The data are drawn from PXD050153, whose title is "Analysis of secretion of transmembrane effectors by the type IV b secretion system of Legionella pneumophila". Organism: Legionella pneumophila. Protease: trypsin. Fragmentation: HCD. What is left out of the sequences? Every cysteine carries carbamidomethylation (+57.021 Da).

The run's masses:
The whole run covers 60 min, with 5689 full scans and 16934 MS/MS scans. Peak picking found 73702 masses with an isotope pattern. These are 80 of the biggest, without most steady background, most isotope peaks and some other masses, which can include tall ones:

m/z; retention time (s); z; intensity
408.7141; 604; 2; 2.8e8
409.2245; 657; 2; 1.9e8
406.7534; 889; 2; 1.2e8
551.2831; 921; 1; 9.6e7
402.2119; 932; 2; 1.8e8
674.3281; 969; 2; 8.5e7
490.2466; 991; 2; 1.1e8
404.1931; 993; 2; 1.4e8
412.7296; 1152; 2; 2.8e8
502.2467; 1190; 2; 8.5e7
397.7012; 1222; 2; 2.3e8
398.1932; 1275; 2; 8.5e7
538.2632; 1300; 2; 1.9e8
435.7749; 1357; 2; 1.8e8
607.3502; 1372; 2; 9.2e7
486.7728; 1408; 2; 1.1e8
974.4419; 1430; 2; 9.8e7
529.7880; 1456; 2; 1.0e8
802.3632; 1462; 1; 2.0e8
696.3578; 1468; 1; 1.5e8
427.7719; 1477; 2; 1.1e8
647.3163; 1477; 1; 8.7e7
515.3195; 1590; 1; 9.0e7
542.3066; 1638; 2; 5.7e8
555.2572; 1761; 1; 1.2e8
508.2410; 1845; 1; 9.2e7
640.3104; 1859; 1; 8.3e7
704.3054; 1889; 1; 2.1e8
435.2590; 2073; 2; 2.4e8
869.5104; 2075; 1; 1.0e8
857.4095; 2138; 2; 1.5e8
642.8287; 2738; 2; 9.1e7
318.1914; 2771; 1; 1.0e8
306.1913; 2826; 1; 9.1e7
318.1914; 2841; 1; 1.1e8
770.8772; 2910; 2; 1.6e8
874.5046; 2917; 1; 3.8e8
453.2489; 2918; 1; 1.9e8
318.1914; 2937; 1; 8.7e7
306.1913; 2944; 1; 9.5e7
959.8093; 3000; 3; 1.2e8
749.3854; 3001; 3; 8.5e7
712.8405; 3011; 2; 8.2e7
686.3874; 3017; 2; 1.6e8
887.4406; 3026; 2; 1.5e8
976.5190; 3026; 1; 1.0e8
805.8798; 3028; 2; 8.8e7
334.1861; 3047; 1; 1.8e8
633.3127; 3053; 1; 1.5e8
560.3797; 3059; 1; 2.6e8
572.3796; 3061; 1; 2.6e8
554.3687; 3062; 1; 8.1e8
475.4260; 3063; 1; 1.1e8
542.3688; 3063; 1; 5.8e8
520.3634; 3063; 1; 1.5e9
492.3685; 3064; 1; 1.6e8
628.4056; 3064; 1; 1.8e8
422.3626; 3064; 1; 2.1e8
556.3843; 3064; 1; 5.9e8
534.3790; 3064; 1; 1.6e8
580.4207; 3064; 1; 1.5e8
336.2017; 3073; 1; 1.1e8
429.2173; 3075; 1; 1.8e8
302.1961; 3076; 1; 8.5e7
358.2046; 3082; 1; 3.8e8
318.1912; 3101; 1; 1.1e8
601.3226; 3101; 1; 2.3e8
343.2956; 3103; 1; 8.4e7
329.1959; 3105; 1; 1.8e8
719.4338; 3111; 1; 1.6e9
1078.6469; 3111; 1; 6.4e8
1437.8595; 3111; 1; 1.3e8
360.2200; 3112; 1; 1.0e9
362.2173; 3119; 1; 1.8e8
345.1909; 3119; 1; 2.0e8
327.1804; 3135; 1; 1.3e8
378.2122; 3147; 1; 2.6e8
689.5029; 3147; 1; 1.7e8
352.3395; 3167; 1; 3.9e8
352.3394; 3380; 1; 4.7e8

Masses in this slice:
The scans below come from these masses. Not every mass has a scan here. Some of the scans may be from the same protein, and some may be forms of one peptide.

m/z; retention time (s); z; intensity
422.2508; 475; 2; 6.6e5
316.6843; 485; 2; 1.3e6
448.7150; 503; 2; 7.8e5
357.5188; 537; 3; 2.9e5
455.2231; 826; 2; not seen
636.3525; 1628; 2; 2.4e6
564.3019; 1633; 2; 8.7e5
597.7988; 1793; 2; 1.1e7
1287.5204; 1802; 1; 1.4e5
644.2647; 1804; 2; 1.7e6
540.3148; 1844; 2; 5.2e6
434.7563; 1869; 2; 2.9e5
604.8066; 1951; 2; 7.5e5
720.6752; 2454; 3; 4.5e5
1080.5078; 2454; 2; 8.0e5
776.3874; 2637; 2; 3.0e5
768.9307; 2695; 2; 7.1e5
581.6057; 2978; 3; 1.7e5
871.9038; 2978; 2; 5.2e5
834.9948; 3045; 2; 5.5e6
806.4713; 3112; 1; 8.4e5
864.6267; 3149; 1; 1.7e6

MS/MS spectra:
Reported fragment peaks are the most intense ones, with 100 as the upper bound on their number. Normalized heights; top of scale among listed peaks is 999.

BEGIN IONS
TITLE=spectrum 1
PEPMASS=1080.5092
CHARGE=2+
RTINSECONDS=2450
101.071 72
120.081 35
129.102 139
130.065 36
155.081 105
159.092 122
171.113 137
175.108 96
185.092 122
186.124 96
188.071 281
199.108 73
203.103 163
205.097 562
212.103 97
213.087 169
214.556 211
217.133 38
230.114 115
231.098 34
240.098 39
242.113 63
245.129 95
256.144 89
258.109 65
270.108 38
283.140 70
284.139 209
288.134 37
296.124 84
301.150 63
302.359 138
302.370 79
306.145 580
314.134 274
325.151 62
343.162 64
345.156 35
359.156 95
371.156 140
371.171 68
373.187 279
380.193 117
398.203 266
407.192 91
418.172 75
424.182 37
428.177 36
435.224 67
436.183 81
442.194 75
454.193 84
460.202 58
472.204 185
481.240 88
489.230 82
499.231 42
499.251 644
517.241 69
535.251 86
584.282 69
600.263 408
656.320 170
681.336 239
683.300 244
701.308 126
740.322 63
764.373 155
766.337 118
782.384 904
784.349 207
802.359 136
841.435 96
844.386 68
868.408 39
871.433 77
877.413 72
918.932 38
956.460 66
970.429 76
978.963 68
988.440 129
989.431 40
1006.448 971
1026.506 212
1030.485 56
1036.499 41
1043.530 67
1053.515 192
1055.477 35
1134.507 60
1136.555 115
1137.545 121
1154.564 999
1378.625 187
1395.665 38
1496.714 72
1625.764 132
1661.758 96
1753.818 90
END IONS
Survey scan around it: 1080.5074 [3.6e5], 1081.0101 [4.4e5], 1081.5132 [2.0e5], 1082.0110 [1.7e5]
Peak annotations: [(205.097, "y1 +W"), (306.145, "y2 +T"), (407.192, "y3 +T"), (535.251, "y4 +Q"), (1006.448, "y9"), (1134.507, "y10 +Q"), (1378.625, "y12 +PF"), (1661.758, "y14 +PW"), (199.108, "b2 +TP"), (314.134, "b3 +D"), (371.156, "b4 +G"), (499.251, "b5 +K"), (782.384, "b7 +PW"), (1026.506, "b9 +PF"), (1154.564, "b10 +Q"), (1395.665, "b13 +PGS"), (1496.714, "b14 +T"), (1625.764, "b15 +E"), (1753.818, "b16 +Q"), (877.413, "b16^2"), (288.134, "y2-H2O"), (517.241, "y4-H2O"), (988.440, "y9-H2O"), (296.124, "b3-H2O"), (481.240, "b5-H2O"), (764.373, "b7-H2O"), (1136.555, "b10-H2O"), (1137.545, "b10-NH3"), (868.408, "b16-H2O^2"), (918.932, "b17-H2O^2"), (171.113, "a2"), (343.162, "a4"), (155.081, "int PG"), (175.108, "int TT-CO"), (185.092, "int PD-CO"), (186.124, "int GK"), (203.103, "int TT"), (212.103, "int QT-H2O"), (213.087, "int PD"), (217.133, "int PF-CO"), (230.114, "int QT"), (231.098, "int TE"), (240.098, "int EQ-H2O"), (242.113, "int PGS"), (245.129, "int PF"), (256.144, "int PW-CO"), (258.109, "int EQ"), (270.108, "int PDG"), (283.140, "int QPG"), (284.139, "int PW"), (301.150, "int DGK"), (359.156, "int TEQ"), (373.187, "int PFQ"), (398.203, "int PDGK"), (460.202, "int TEQT"), (472.204, "int PGSTE"), (600.263, "int PGSTEQ"), (656.320, "int PWPFQ"), (681.336, "int PDGKPW"), (101.071, "immonium Q"), (120.081, "immonium F"), (159.092, "immonium W")]
Sequences that fit: {"TPDGKPWPFQPGSTEQTTW": "99%"}
Protein: DotO (dotO, O54567)

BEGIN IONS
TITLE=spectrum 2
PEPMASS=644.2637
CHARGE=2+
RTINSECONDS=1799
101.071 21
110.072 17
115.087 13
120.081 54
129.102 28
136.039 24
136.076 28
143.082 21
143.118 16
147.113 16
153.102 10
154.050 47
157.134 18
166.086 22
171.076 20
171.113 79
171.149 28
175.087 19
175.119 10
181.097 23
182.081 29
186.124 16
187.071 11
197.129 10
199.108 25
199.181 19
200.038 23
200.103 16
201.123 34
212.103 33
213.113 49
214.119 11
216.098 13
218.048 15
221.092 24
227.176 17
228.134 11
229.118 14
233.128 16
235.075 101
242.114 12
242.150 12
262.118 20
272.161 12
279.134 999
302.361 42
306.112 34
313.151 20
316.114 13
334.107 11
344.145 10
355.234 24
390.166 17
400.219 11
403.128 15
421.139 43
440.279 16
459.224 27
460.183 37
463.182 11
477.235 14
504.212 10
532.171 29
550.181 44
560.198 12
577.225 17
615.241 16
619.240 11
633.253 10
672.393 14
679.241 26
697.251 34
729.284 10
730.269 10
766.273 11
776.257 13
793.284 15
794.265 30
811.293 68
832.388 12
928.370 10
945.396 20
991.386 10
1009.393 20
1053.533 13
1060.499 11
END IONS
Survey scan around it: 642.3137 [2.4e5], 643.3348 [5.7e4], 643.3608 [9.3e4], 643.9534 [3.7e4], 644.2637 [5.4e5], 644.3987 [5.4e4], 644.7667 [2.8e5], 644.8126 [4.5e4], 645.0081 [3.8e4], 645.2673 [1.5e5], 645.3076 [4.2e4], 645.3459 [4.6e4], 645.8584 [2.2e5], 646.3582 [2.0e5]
Peak annotations: [(182.081, "y1 +Y"), (279.134, "y2 +P"), (477.235, "y4 +PT"), (235.075, "b2 +SM(+15.99)"), (306.112, "b3 +A"), (421.139, "b4 +D"), (550.181, "b5 +E"), (697.251, "b6 +F"), (811.293, "b7 +N"), (1009.393, "b9 +PT"), (459.224, "y4-H2O"), (171.076, "b2-CH4SO"), (242.114, "b3-CH4SO"), (403.128, "b4-H2O"), (532.171, "b5-H2O"), (633.253, "b6-CH4SO"), (679.241, "b6-H2O"), (793.284, "b7-H2O"), (794.265, "b7-NH3"), (945.396, "b9-CH4SO"), (991.386, "b9-H2O"), (171.113, "int PT-CO"), (181.097, "int PT-H2O"), (187.071, "int AD"), (199.108, "int PT"), (212.103, "int NP"), (262.118, "int FN"), (313.151, "int NPT"), (316.114, "int ADE"), (334.107, "int M(+15.99)AD"), (463.182, "int ADEF"), (120.081, "immonium F"), (136.076, "immonium Y")]
Sequences that fit: {"SM(+15.99)ADEFNPTPY": "99%"}
Protein: DotO (dotO, O54567)

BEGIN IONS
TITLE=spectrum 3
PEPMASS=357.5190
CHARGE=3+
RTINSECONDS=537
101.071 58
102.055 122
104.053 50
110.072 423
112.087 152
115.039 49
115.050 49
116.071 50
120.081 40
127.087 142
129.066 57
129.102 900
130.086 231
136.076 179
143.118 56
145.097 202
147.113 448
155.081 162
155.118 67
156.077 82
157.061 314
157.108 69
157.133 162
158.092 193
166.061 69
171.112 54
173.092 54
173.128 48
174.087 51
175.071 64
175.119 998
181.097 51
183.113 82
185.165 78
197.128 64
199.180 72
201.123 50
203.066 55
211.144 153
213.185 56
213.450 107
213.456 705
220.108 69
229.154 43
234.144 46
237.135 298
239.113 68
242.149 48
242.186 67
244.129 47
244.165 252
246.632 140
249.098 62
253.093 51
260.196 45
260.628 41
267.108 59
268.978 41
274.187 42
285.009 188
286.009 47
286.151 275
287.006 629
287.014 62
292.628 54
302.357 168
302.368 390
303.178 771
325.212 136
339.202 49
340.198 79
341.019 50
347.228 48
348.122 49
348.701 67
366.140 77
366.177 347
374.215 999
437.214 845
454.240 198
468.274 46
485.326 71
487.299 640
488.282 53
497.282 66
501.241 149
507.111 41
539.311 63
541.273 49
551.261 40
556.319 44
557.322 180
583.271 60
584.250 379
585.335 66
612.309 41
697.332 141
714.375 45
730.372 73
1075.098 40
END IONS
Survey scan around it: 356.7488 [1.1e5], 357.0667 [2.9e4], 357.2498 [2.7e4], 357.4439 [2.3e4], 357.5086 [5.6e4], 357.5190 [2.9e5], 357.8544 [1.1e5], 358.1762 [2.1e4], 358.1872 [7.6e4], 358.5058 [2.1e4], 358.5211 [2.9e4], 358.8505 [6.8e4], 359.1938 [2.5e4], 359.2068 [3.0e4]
Peak annotations: [(175.119, "y1 +R"), (303.178, "y2 +Q"), (374.215, "y3 +A"), (487.299, "y4 +L"), (237.135, "b2 +VH"), (366.177, "b3 +E"), (437.214, "b4 +A"), (584.250, "b5 +M(+15.99)"), (292.628, "b5^2"), (697.332, "b6 +L"), (157.108, "y1-H2O"), (158.092, "y1-NH3"), (286.151, "y2-NH3"), (348.122, "int EAM(+15.99)"), (101.071, "immonium Q"), (102.055, "immonium E"), (104.053, "immonium M"), (110.072, "immonium H"), (112.087, "immonium R-NH3")]
Sequences that fit: {"VHEAM(+15.99)LAQR": "99%"}
Protein: DotO (dotO, O54567)

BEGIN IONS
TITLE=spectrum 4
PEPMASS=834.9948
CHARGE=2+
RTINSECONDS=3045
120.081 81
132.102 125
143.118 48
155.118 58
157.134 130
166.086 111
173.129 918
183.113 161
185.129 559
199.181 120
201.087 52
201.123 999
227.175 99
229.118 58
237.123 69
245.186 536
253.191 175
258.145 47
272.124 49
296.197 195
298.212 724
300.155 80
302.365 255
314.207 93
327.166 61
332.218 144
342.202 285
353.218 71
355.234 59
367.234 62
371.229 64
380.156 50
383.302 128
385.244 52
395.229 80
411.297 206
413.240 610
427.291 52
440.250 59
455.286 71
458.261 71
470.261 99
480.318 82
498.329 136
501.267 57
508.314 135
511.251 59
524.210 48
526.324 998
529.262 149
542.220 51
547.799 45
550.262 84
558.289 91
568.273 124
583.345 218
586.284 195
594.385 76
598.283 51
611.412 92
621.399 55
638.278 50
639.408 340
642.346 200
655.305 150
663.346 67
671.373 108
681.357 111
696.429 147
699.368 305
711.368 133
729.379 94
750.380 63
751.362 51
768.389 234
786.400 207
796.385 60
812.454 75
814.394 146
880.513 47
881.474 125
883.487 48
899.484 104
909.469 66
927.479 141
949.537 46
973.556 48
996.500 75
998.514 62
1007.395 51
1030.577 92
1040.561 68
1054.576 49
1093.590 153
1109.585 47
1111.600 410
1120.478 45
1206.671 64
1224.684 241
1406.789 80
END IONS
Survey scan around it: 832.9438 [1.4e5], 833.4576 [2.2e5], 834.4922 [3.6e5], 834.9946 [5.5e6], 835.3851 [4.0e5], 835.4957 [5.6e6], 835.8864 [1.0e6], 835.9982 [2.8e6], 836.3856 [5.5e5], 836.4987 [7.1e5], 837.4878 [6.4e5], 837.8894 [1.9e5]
Peak annotations: [(132.102, "y1 +L"), (245.186, "y2 +L"), (332.218, "y3 +S"), (973.556, "y10"), (1030.577, "y11 +G"), (185.129, "b2 +IA"), (298.212, "b3 +I"), (411.297, "b4 +I"), (526.324, "b5 +D"), (639.408, "b6 +I"), (696.429, "b7 +G"), (880.513, "b9 +PS"), (1054.576, "b11 +SS"), (1111.600, "b12 +G"), (1224.684, "b13 +L"), (227.175, "y2-H2O"), (314.207, "y3-H2O"), (427.291, "y4-H2O"), (508.314, "b5-H2O"), (621.399, "b6-H2O"), (949.537, "b10-H2O"), (1093.590, "b12-H2O"), (1206.671, "b13-H2O"), (1406.789, "b15-H2O"), (157.134, "a2"), (383.302, "a4"), (498.329, "a5"), (611.412, "a6"), (258.145, "int SGL"), (272.124, "int PSS"), (342.202, "int IID"), (371.229, "int SGLI"), (413.240, "int AIID"), (455.286, "int IIDI"), (529.262, "int PSSSGL")]
Sequences that fit: {"IAIIDIGPSSSGLISLL": "99%"}
Protein: DotO (dotO, O54567)

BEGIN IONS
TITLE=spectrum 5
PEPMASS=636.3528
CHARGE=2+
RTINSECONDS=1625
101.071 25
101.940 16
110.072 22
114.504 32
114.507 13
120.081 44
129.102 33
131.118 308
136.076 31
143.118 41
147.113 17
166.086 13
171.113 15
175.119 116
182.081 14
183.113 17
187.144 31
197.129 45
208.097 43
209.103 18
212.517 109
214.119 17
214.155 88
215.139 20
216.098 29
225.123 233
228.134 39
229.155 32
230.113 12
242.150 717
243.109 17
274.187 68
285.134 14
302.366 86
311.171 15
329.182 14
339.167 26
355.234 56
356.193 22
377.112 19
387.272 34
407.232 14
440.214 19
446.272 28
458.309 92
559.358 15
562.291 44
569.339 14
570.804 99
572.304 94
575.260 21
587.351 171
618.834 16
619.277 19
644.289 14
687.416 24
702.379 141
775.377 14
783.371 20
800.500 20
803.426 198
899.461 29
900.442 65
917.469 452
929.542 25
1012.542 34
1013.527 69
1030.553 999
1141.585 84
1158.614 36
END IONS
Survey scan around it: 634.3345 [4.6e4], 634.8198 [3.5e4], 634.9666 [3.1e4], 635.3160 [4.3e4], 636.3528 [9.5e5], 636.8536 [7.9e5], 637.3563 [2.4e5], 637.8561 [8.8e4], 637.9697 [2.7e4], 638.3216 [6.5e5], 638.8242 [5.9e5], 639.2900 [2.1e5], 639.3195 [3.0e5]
Peak annotations: [(175.119, "y1 +R"), (274.187, "y2 +V"), (387.272, "y3 +I"), (458.309, "y4 +A"), (587.351, "y5 +E"), (702.379, "y6 +D"), (803.426, "y7 +T"), (917.469, "y8 +N"), (1030.553, "y9 +L"), (1158.614, "y10 +Q"), (242.150, "b2 +IQ"), (355.234, "b3 +L"), (569.339, "y5-H2O"), (899.461, "y8-H2O"), (900.442, "y8-NH3"), (1012.542, "y9-H2O"), (1013.527, "y9-NH3"), (1141.585, "y10-NH3"), (570.804, "y10-H2O^2"), (225.123, "b2-NH3"), (214.155, "a2"), (216.098, "int NT"), (228.134, "int LN"), (311.171, "int LNT-H2O"), (329.182, "int LNT"), (356.193, "int QLN"), (101.071, "immonium Q")]
Sequences that fit: {"IQLNTDEAIVR": "99%"}
Protein: DotO (dotO, O54567)

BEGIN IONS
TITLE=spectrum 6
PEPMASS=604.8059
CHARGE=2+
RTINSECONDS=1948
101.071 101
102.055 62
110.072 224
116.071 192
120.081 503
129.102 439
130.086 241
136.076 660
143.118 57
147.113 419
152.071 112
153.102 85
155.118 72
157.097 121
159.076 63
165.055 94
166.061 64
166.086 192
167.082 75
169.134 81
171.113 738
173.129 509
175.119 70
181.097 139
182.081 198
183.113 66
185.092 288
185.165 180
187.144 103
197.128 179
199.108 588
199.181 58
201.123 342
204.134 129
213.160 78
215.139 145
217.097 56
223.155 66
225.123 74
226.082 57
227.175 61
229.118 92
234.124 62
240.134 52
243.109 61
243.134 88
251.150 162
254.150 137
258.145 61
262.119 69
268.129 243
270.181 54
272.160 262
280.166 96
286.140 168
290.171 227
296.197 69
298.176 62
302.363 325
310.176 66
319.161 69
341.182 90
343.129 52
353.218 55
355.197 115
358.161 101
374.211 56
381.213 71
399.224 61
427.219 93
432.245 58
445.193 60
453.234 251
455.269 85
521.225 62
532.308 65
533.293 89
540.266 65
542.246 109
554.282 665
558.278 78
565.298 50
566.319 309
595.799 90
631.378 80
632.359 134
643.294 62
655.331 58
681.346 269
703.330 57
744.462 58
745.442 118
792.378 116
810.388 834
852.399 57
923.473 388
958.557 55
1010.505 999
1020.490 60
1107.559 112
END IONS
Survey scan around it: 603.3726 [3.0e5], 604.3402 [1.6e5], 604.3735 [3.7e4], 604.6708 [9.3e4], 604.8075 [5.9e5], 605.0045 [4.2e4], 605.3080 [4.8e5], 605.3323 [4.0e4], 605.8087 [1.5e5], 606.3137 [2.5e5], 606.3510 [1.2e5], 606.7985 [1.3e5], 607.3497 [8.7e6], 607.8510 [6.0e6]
Peak annotations: [(147.113, "y1 +K"), (290.171, "y2 +E(+14.02)"), (453.234, "y3 +Y"), (566.319, "y4 +L"), (681.346, "y5 +D"), (810.388, "y6 +E"), (923.473, "y7 +I"), (1010.505, "y8 +S"), (1107.559, "y9 +P"), (554.282, "y9^2"), (199.108, "b2 +TP"), (286.140, "b3 +S"), (399.224, "b4 +I"), (643.294, "b6 +ED"), (129.102, "y1-H2O"), (130.086, "y1-NH3"), (272.160, "y2-H2O"), (792.378, "y6-H2O"), (181.097, "b2-H2O"), (268.129, "b3-H2O"), (381.213, "b4-H2O"), (171.113, "a2"), (258.145, "a3"), (595.799, "p-H2O^2"), (157.097, "int PS-CO"), (167.082, "int PS-H2O"), (173.129, "int SI-CO"), (183.113, "int SI-H2O"), (185.092, "int PS"), (201.123, "int SI"), (215.139, "int IE-CO"), (225.123, "int IE-H2O"), (229.118, "int DL"), (243.134, "int IE"), (280.166, "int PSI-H2O"), (298.176, "int PSI"), (358.161, "int IED"), (427.219, "int PSIE"), (445.193, "int SIED"), (521.225, "int EDLY"), (542.246, "int PSIED"), (655.331, "int PSIEDL"), (102.055, "immonium E"), (136.076, "immonium Y")]
Sequences that fit: {"TPSIEDLYE(+14.02)K": "90%"}
Protein: DotO (dotO, O54567)

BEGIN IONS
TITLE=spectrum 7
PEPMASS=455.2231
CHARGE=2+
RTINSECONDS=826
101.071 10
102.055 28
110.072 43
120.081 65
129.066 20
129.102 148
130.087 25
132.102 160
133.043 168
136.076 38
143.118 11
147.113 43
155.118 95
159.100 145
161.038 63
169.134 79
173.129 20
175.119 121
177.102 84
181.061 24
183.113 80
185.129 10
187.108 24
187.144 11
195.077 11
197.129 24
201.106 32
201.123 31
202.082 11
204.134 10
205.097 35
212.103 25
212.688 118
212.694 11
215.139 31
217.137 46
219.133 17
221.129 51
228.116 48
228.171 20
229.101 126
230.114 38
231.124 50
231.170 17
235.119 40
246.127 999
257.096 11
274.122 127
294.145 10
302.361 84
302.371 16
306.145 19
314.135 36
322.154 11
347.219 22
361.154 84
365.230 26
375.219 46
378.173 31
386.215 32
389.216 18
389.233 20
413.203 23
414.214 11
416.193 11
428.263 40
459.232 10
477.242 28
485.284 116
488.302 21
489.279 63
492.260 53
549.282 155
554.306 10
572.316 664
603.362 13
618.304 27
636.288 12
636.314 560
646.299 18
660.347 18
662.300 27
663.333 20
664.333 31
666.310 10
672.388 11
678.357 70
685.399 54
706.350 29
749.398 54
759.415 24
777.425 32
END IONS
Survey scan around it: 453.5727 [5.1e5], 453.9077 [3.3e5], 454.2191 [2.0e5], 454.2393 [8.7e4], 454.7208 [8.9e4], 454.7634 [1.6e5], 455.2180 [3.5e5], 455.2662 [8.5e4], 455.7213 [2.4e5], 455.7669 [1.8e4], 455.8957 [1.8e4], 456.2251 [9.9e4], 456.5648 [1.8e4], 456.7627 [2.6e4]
Peak annotations: [(175.119, "y1 +R"), (322.154, "y2 +M(+15.99)"), (492.260, "y4 +GL"), (549.282, "y5 +G"), (636.314, "y6 +S"), (749.398, "y7 +L"), (274.122, "b2 +CL"), (361.154, "b3 +S"), (428.263, "y4-CH4SO"), (485.284, "y5-CH4SO"), (572.316, "y6-CH4SO"), (618.304, "y6-H2O"), (685.399, "y7-CH4SO"), (133.043, "a1"), (246.127, "a2"), (202.082, "int SGG")]
Sequences that fit: {"CLSGGLM(+15.99)R": "90%"}
Protein: DotO (dotO, O54567)

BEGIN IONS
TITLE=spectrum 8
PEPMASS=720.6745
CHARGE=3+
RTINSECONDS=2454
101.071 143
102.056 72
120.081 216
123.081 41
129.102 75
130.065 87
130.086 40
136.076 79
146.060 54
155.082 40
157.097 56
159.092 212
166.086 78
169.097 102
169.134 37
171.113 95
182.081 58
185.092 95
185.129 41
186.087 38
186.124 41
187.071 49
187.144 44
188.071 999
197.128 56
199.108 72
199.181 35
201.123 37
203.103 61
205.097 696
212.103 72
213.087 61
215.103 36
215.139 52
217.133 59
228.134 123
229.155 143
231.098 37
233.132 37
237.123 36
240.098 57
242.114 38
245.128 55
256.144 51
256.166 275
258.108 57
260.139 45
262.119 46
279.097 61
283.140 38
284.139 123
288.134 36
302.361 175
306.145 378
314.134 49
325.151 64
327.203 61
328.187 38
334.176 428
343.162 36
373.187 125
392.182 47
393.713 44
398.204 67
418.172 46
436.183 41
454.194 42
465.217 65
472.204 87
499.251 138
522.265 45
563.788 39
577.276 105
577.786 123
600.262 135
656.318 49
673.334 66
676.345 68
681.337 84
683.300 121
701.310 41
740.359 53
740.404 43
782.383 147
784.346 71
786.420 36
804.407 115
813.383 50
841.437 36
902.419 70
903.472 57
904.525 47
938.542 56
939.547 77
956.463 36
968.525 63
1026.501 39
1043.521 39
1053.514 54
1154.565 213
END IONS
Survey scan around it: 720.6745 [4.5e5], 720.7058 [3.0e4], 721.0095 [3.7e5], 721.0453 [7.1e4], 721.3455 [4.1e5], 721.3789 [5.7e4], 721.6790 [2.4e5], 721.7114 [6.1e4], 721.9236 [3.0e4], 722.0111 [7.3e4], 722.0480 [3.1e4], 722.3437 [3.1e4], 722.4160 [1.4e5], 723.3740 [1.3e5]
Same neutral mass as scan 1, in a different charge state and at about the same time. Recurring here: that scan's b2, b3, b5, b7, b9, b10, y1 and y2.
Peak annotations: [(205.097, "y1 +W"), (306.145, "y2 +T"), (199.108, "b2 +TP"), (314.134, "b3 +D"), (499.251, "b5 +GK"), (782.383, "b7 +PW"), (1026.501, "b9 +PF"), (1154.565, "b10 +Q"), (577.786, "b10^2"), (813.383, "b15^2"), (288.134, "y2-H2O"), (171.113, "a2"), (242.114, "int PGS"), (283.140, "int QPG"), (343.162, "int PGST"), (373.187, "int PFQ"), (398.204, "int PDGK"), (472.204, "int PGSTE"), (600.262, "int PGSTEQ"), (656.318, "int PWPFQ"), (681.337, "int PDGKPW"), (101.071, "immonium Q"), (102.056, "immonium E"), (120.081, "immonium F"), (159.092, "immonium W")]
Sequences that fit: {"TPDGKPWPFQPGSTEQTTW": "99%"}
Protein: DotO (dotO, O54567)

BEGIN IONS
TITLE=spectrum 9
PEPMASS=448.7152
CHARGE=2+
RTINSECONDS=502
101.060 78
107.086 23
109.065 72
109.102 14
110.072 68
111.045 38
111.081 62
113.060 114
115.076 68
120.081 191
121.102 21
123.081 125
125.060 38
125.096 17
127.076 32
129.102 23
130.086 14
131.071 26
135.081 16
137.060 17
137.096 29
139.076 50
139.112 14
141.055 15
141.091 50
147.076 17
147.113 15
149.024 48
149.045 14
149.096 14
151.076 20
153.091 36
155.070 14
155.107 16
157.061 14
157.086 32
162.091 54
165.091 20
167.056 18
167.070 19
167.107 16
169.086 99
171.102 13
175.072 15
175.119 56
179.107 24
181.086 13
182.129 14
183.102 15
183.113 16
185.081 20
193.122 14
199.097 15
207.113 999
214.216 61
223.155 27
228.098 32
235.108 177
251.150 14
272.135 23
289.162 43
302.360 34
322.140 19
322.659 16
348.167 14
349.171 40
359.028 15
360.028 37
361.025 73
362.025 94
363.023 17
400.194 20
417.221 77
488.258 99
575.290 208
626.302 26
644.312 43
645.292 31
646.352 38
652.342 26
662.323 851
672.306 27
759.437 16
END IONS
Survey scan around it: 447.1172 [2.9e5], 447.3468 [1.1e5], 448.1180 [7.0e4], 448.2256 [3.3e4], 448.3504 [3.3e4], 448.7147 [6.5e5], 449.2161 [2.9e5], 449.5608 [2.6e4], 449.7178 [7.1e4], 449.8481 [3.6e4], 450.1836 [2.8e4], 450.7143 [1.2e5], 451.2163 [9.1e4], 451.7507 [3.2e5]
Peak annotations: [(175.119, "y1 +R"), (289.162, "y2 +N"), (417.221, "y3 +Q"), (488.258, "y4 +A"), (575.290, "y5 +S"), (662.323, "y6 +S"), (235.108, "b2 +SF"), (322.140, "b3 +S"), (272.135, "y2-NH3"), (400.194, "y3-NH3"), (644.312, "y6-H2O"), (645.292, "y6-NH3"), (322.659, "y6-H2O^2"), (207.113, "a2"), (147.076, "int SS-CO"), (157.061, "int SS-H2O"), (175.072, "int SS"), (120.081, "immonium F")]
Sequences that fit: {"SFSSAQNR": "99%"}
Protein: DotO (dotO, O54567)

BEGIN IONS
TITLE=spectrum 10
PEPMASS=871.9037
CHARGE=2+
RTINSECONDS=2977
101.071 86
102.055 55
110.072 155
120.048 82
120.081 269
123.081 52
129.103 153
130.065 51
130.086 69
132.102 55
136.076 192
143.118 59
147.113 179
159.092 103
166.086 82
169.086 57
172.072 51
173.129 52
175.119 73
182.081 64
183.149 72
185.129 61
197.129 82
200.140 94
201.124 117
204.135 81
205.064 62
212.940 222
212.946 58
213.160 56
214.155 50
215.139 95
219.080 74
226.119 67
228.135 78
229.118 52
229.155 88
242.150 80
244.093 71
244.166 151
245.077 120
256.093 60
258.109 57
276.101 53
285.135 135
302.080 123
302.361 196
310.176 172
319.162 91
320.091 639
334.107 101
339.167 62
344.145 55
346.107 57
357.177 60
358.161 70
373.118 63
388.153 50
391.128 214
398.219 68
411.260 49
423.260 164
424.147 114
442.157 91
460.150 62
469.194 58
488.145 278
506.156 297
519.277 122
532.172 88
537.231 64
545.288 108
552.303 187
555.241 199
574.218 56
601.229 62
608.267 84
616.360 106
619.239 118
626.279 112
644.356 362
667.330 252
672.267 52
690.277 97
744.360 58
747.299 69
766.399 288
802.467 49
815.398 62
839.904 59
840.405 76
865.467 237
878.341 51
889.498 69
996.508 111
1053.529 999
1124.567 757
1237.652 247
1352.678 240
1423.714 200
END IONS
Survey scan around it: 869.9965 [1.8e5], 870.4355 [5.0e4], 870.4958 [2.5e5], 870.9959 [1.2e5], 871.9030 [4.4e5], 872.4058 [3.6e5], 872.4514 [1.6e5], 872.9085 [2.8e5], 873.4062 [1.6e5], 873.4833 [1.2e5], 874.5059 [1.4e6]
Peak annotations: [(147.113, "y1 +K"), (310.176, "y2 +Y"), (423.260, "y3 +L"), (552.303, "y4 +E"), (667.330, "y5 +D"), (766.399, "y6 +V"), (865.467, "y7 +V"), (996.508, "y8 +M"), (1053.529, "y9 +G"), (1124.567, "y10 +A"), (1237.652, "y11 +L"), (1352.678, "y12 +D"), (1423.714, "y13 +A"), (320.091, "b3 +DGM(+15.99)"), (391.128, "b4 +A"), (506.156, "b5 +D"), (619.239, "b6 +L"), (690.277, "b7 +A"), (747.299, "b8 +G"), (878.341, "b9 +M"), (129.103, "y1-H2O"), (130.086, "y1-NH3"), (256.093, "b3-CH4SO"), (302.080, "b3-H2O"), (373.118, "b4-H2O"), (442.157, "b5-CH4SO"), (488.145, "b5-H2O"), (555.241, "b6-CH4SO"), (601.229, "b6-H2O"), (626.279, "b7-CH4SO"), (672.267, "b7-H2O"), (839.904, "p-CH4SO^2"), (185.129, "int LA"), (201.124, "int DL-CO"), (205.064, "int GM(+15.99)"), (219.080, "int M(+15.99)A"), (229.118, "int DL"), (242.150, "int LAG"), (245.077, "int DE"), (276.101, "int GM(+15.99)A"), (334.107, "int M(+15.99)AD"), (344.145, "int VDE"), (357.177, "int DLAG"), (358.161, "int DEL"), (102.055, "immonium E"), (136.076, "immonium Y"), (840.405, "p-CH4SO^2+i")]
Sequences that fit: {"DGM(+15.99)ADLAGMVVDELYK": "99%"}
Protein: DotO (dotO, O54567)

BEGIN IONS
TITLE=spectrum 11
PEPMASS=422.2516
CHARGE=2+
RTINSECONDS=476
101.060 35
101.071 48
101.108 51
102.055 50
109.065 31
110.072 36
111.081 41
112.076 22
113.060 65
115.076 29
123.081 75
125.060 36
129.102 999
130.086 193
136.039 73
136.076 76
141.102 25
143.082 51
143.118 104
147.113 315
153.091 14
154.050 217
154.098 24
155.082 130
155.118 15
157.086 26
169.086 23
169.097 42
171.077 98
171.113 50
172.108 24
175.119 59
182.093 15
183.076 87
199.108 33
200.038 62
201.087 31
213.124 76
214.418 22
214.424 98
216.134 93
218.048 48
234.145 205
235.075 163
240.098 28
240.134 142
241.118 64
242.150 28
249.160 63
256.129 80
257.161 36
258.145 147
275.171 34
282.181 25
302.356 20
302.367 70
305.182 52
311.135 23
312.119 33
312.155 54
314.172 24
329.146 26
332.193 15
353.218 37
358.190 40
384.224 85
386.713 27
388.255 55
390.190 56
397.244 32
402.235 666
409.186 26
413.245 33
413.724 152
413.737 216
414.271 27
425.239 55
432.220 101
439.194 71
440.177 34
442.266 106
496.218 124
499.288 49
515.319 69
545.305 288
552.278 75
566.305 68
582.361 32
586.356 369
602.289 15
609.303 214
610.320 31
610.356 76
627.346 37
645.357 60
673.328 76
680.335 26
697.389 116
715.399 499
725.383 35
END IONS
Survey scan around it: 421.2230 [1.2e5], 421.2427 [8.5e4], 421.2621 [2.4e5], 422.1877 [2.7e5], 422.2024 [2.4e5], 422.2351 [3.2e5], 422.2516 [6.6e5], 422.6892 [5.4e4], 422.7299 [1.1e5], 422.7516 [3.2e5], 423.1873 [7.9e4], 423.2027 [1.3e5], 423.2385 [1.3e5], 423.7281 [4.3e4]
Peak annotations: [(147.113, "y1 +K"), (234.145, "y2 +S"), (305.182, "y3 +A"), (402.235, "y4 +P"), (515.319, "y5 +L"), (586.356, "y6 +A"), (715.399, "y7 +E"), (258.145, "b2 +KE"), (442.266, "b4 +AL"), (610.356, "b6 +PA"), (697.389, "b7 +S"), (129.102, "y1-H2O"), (130.086, "y1-NH3"), (216.134, "y2-H2O"), (384.224, "y4-H2O"), (249.160, "y5-H2O^2"), (240.134, "b2-H2O"), (241.118, "b2-NH3"), (312.155, "b3-NH3"), (425.239, "b4-NH3"), (213.124, "b4-NH3^2"), (101.108, "a1"), (414.271, "a4"), (582.361, "a6"), (413.245, "p-H2O^2"), (413.737, "p-NH3^2"), (141.102, "int PA-CO"), (169.097, "int PA"), (183.076, "int EA-H2O"), (201.087, "int EA"), (256.129, "int PAS"), (282.181, "int ALP"), (314.172, "int EAL"), (353.218, "int ALPA"), (102.055, "immonium E")]
Sequences that fit: {"KEALPASK": "99%"}
Protein: DotO (dotO, O54567)

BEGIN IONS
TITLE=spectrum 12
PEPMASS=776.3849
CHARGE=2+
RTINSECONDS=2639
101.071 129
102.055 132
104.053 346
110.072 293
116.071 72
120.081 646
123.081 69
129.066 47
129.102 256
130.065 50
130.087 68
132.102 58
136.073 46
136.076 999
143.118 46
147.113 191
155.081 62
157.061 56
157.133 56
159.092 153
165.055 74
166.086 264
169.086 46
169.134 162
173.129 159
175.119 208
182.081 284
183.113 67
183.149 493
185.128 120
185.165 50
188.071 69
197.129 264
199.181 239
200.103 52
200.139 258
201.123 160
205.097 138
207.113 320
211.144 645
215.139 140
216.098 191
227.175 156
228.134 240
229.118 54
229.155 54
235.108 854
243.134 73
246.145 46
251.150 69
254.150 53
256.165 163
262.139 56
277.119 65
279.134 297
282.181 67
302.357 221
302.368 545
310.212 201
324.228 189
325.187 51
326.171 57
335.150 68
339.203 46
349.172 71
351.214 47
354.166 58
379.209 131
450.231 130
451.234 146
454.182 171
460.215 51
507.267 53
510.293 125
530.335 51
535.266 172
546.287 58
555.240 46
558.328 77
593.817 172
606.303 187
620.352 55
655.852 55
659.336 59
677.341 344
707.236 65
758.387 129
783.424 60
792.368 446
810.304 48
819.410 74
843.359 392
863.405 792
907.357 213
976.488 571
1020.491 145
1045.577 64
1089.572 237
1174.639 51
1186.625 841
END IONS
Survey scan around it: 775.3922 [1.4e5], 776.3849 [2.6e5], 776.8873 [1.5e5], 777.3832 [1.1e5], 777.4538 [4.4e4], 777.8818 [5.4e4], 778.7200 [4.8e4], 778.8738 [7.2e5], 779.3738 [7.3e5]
Peak annotations: [(175.119, "y1 +R"), (335.150, "y2 +C"), (535.266, "y4 +SI"), (606.303, "y5 +A"), (677.341, "y6 +A"), (792.368, "y7 +D"), (863.405, "y8 +A"), (976.488, "y9 +L"), (1089.572, "y10 +L"), (1186.625, "y11 +P"), (593.817, "y11^2"), (659.336, "y12^2 +M"), (235.108, "b2 +YA"), (207.113, "a2"), (324.228, "int PLL"), (510.293, "int PLLAD"), (104.053, "immonium M"), (136.076, "immonium Y")]
Sequences that fit: {"YAMPLLADAASICR": "99%"}
Protein: DotO (dotO, O54567)

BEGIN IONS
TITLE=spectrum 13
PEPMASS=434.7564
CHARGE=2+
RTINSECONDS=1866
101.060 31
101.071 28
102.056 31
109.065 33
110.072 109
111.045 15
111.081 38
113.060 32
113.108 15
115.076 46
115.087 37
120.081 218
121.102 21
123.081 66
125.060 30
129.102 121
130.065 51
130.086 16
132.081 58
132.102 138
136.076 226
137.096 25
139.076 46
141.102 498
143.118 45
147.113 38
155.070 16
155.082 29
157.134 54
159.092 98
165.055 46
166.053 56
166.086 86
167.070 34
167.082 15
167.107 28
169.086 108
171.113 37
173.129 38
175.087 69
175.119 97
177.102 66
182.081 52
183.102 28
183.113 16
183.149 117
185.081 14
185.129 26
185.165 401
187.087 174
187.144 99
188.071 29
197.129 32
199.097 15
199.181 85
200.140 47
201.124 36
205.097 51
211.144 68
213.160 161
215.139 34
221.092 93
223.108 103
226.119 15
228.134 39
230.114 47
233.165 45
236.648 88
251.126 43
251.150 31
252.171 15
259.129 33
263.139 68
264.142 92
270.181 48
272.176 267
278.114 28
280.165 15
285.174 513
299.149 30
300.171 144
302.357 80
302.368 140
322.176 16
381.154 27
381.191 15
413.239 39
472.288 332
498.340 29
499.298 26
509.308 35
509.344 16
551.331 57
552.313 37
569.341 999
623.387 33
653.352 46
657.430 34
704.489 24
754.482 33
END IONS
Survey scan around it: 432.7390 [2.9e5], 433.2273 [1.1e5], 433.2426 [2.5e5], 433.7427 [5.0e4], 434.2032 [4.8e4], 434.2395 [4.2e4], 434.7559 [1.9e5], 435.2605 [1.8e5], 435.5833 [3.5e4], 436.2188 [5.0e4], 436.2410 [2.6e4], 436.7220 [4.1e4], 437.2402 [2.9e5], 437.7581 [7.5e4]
Peak annotations: [(175.119, "y1 +R"), (472.288, "y4 +PLS"), (236.648, "y4^2"), (569.341, "y5 +P"), (285.174, "y5^2"), (300.171, "b2 +LW"), (228.134, "y4-NH3^2"), (551.331, "y5-H2O"), (552.313, "y5-NH3"), (272.176, "a2"), (381.191, "int WPP"), (159.092, "immonium W")]
Sequences that fit: {"LWPPLSR": "40%"}
Protein: DotO (dotO, O54567), if the peptide is right

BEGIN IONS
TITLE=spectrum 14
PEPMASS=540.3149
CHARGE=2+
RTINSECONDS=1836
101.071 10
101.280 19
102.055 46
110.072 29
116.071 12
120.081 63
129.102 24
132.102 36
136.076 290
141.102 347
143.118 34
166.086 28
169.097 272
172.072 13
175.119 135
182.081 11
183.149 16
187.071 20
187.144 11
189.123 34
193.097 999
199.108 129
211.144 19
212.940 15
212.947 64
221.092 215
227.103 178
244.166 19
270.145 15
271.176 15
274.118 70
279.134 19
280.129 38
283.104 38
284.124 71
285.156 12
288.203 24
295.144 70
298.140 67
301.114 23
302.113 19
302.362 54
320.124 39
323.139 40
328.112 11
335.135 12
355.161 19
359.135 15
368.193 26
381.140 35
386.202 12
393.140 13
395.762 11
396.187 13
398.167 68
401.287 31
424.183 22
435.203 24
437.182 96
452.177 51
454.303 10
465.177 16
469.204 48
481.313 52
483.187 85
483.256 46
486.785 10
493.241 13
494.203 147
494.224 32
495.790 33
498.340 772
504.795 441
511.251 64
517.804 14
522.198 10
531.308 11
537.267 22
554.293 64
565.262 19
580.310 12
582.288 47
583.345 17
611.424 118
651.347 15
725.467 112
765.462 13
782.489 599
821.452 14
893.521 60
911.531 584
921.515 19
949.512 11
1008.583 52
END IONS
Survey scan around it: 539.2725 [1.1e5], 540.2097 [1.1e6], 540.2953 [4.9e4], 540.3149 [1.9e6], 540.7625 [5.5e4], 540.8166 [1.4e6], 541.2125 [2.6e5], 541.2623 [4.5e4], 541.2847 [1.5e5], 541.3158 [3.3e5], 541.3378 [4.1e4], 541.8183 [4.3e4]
Peak annotations: [(175.119, "y1 +R"), (288.203, "y2 +L"), (401.287, "y3 +L"), (498.340, "y4 +P"), (611.424, "y5 +I"), (725.467, "y6 +N"), (782.489, "y7 +G"), (911.531, "y8 +E"), (1008.583, "y9 +P"), (504.795, "y9^2"), (169.097, "b2 +AP"), (298.140, "b3 +E"), (355.161, "b4 +G"), (469.204, "b5 +N"), (582.288, "b6 +I"), (271.176, "y2-NH3"), (481.313, "y4-NH3"), (765.462, "y7-NH3"), (893.521, "y8-H2O"), (495.790, "y9-H2O^2"), (280.129, "b3-H2O"), (452.177, "b5-NH3"), (565.262, "b6-NH3"), (141.102, "a2"), (270.145, "a3"), (554.293, "a6"), (531.308, "p-H2O^2"), (172.072, "int GN"), (183.149, "int IP-CO"), (187.071, "int EG"), (199.108, "int PE-CO"), (211.144, "int IP"), (227.103, "int PE"), (283.104, "int EGN-H2O"), (284.124, "int PEG"), (285.156, "int GNI"), (301.114, "int EGN"), (398.167, "int PEGN"), (511.251, "int PEGNI"), (102.055, "immonium E")]
Sequences that fit: {"APEGNIPLLR": "99%"}
Protein: DotO (dotO, O54567)

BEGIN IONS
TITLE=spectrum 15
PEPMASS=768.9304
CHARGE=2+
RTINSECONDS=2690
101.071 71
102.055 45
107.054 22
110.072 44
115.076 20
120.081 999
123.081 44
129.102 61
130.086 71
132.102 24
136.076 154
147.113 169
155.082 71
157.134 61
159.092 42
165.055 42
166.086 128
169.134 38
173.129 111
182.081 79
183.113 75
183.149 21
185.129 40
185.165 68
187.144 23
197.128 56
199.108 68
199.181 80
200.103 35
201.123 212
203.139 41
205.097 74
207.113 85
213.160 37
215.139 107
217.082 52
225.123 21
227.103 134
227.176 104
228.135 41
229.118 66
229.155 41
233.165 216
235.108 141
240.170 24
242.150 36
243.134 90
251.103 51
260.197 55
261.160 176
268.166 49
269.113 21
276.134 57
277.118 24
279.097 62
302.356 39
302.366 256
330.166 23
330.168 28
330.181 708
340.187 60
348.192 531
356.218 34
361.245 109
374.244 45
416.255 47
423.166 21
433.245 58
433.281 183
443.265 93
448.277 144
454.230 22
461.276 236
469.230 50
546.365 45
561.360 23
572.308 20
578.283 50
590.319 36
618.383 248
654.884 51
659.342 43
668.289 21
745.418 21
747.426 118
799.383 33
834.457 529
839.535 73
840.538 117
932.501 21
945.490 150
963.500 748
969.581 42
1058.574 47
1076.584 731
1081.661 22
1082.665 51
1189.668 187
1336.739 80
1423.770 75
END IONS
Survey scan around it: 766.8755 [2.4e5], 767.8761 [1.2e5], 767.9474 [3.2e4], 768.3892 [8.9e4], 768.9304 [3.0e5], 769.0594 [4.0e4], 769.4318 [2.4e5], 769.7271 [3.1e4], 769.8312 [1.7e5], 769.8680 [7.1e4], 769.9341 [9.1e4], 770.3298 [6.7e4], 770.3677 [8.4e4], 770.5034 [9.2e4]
Peak annotations: [(147.113, "y1 +K"), (260.197, "y2 +I"), (361.245, "y3 +T"), (448.277, "y4 +S"), (561.360, "y5 +L"), (618.383, "y6 +G"), (747.426, "y7 +E"), (834.457, "y8 +S"), (963.500, "y9 +E"), (1076.584, "y10 +L"), (1189.668, "y11 +L"), (1336.739, "y12 +F"), (1423.770, "y13 +S"), (201.123, "b2 +IS"), (348.192, "b3 +F"), (461.276, "b4 +L"), (129.102, "y1-H2O"), (130.086, "y1-NH3"), (945.490, "y9-H2O"), (1058.574, "y10-H2O"), (183.113, "b2-H2O"), (330.181, "b3-H2O"), (443.265, "b4-H2O"), (173.129, "a2"), (433.281, "a4"), (187.144, "int TI-CO"), (197.128, "int TI-H2O"), (199.181, "int LL-CO"), (207.113, "int SF-CO"), (215.139, "int TI"), (217.082, "int ES"), (225.123, "int LE-H2O"), (227.176, "int LL"), (233.165, "int FL-CO"), (235.108, "int SF"), (243.134, "int LE"), (261.160, "int FL"), (330.166, "int LES"), (356.218, "int LLE"), (374.244, "int FLL"), (102.055, "immonium E"), (120.081, "immonium F")]
Sequences that fit: {"ISFLLESEGLSTIK": "99%"}
Protein: DotO (dotO, O54567)

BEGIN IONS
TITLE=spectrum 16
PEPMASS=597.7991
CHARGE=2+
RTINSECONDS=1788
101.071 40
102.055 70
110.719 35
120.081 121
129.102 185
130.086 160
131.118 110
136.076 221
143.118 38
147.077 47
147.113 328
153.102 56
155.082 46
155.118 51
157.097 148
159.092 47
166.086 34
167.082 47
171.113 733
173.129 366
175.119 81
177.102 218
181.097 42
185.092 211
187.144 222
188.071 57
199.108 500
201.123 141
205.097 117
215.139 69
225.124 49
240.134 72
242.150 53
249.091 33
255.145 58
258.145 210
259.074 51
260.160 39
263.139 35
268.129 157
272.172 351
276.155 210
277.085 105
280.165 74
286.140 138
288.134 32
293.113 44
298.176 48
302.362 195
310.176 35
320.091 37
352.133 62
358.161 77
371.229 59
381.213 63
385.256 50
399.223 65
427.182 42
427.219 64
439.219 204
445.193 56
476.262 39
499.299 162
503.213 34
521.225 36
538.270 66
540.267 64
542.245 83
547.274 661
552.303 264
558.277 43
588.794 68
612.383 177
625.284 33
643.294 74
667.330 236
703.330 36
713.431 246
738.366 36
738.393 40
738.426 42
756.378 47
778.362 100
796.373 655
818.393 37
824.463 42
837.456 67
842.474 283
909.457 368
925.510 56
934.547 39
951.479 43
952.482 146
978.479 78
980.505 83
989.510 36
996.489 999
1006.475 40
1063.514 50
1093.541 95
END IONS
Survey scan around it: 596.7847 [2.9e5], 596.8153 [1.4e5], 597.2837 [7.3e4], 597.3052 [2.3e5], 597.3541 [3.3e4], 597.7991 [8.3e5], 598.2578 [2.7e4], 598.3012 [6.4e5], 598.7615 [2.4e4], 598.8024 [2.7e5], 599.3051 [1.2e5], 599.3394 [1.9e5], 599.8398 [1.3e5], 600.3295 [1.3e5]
Against scan 6, this peptide measures about 14.01 Da lighter. Recurring here: that scan's b2, b3, b4, b6 and y1. Moved by the same mass: scan 6's y2 to 276.155, y3 to 439.219, y4 to 552.303, y5 to 667.330, y6 to 796.373.
Peak annotations: [(147.113, "y1 +K"), (276.155, "y2 +E"), (439.219, "y3 +Y"), (552.303, "y4 +L"), (667.330, "y5 +D"), (796.373, "y6 +E"), (909.457, "y7 +I"), (996.489, "y8 +S"), (1093.541, "y9 +P"), (547.274, "y9^2"), (199.108, "b2 +TP"), (286.140, "b3 +S"), (399.223, "b4 +I"), (643.294, "b6 +ED"), (756.378, "b7 +L"), (129.102, "y1-H2O"), (130.086, "y1-NH3"), (778.362, "y6-H2O"), (978.479, "y8-H2O"), (538.270, "y9-H2O^2"), (181.097, "b2-H2O"), (268.129, "b3-H2O"), (381.213, "b4-H2O"), (625.284, "b6-H2O"), (738.366, "b7-H2O"), (171.113, "a2"), (258.145, "a3"), (371.229, "a4"), (588.794, "p-H2O^2"), (157.097, "int PS-CO"), (167.082, "int PS-H2O"), (173.129, "int SI-CO"), (185.092, "int PS"), (201.123, "int SI"), (280.165, "int PSI-H2O"), (293.113, "int YE"), (298.176, "int PSI"), (358.161, "int IED"), (427.219, "int PSIE"), (445.193, "int SIED"), (521.225, "int EDLY"), (542.245, "int PSIED"), (102.055, "immonium E"), (136.076, "immonium Y")]
Sequences that fit: {"TPSIEDLYEK": "99%"}
Protein: DotO (dotO, O54567)

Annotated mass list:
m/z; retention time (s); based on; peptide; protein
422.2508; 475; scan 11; KEALPASK; dotO
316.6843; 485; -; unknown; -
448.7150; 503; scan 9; SFSSAQNR; dotO
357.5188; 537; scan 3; VHEAM(+15.99)LAQR; dotO
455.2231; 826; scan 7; CLSGGLM(+15.99)R; dotO
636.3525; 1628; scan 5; IQLNTDEAIVR; dotO
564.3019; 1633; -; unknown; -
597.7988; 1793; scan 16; TPSIEDLYEK; dotO
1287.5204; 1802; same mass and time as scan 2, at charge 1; SM(+15.99)ADEFNPTPY; dotO
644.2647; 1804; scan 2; SM(+15.99)ADEFNPTPY; dotO
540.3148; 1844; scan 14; APEGNIPLLR; dotO
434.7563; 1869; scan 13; LWPPLSR (only a guess); dotO, if the peptide is right
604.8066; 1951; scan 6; TPSIEDLYE(+14.02)K; dotO
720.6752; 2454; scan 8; TPDGKPWPFQPGSTEQTTW; dotO
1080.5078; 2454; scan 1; TPDGKPWPFQPGSTEQTTW; dotO
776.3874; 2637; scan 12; YAMPLLADAASICR; dotO
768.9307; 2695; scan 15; ISFLLESEGLSTIK; dotO
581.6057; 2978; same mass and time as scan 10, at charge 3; DGM(+15.99)ADLAGMVVDELYK; dotO
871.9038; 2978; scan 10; DGM(+15.99)ADLAGMVVDELYK; dotO
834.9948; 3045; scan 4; IAIIDIGPSSSGLISLL; dotO
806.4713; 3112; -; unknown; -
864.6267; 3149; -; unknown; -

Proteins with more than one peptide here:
- Scans 1, 2, 3, 4, 5, 6, 7, 8, 9, 10, 11, 12, 14, 15 and 16: 13 peptides of DotO (dotO, O54567). These scans cover residues 321-334, 344-351, 363-373, 382-391, 465-483, 507-514, 518-542, 597-623 and 661-693 of its 1009 residues. Scan 13 may belong here too.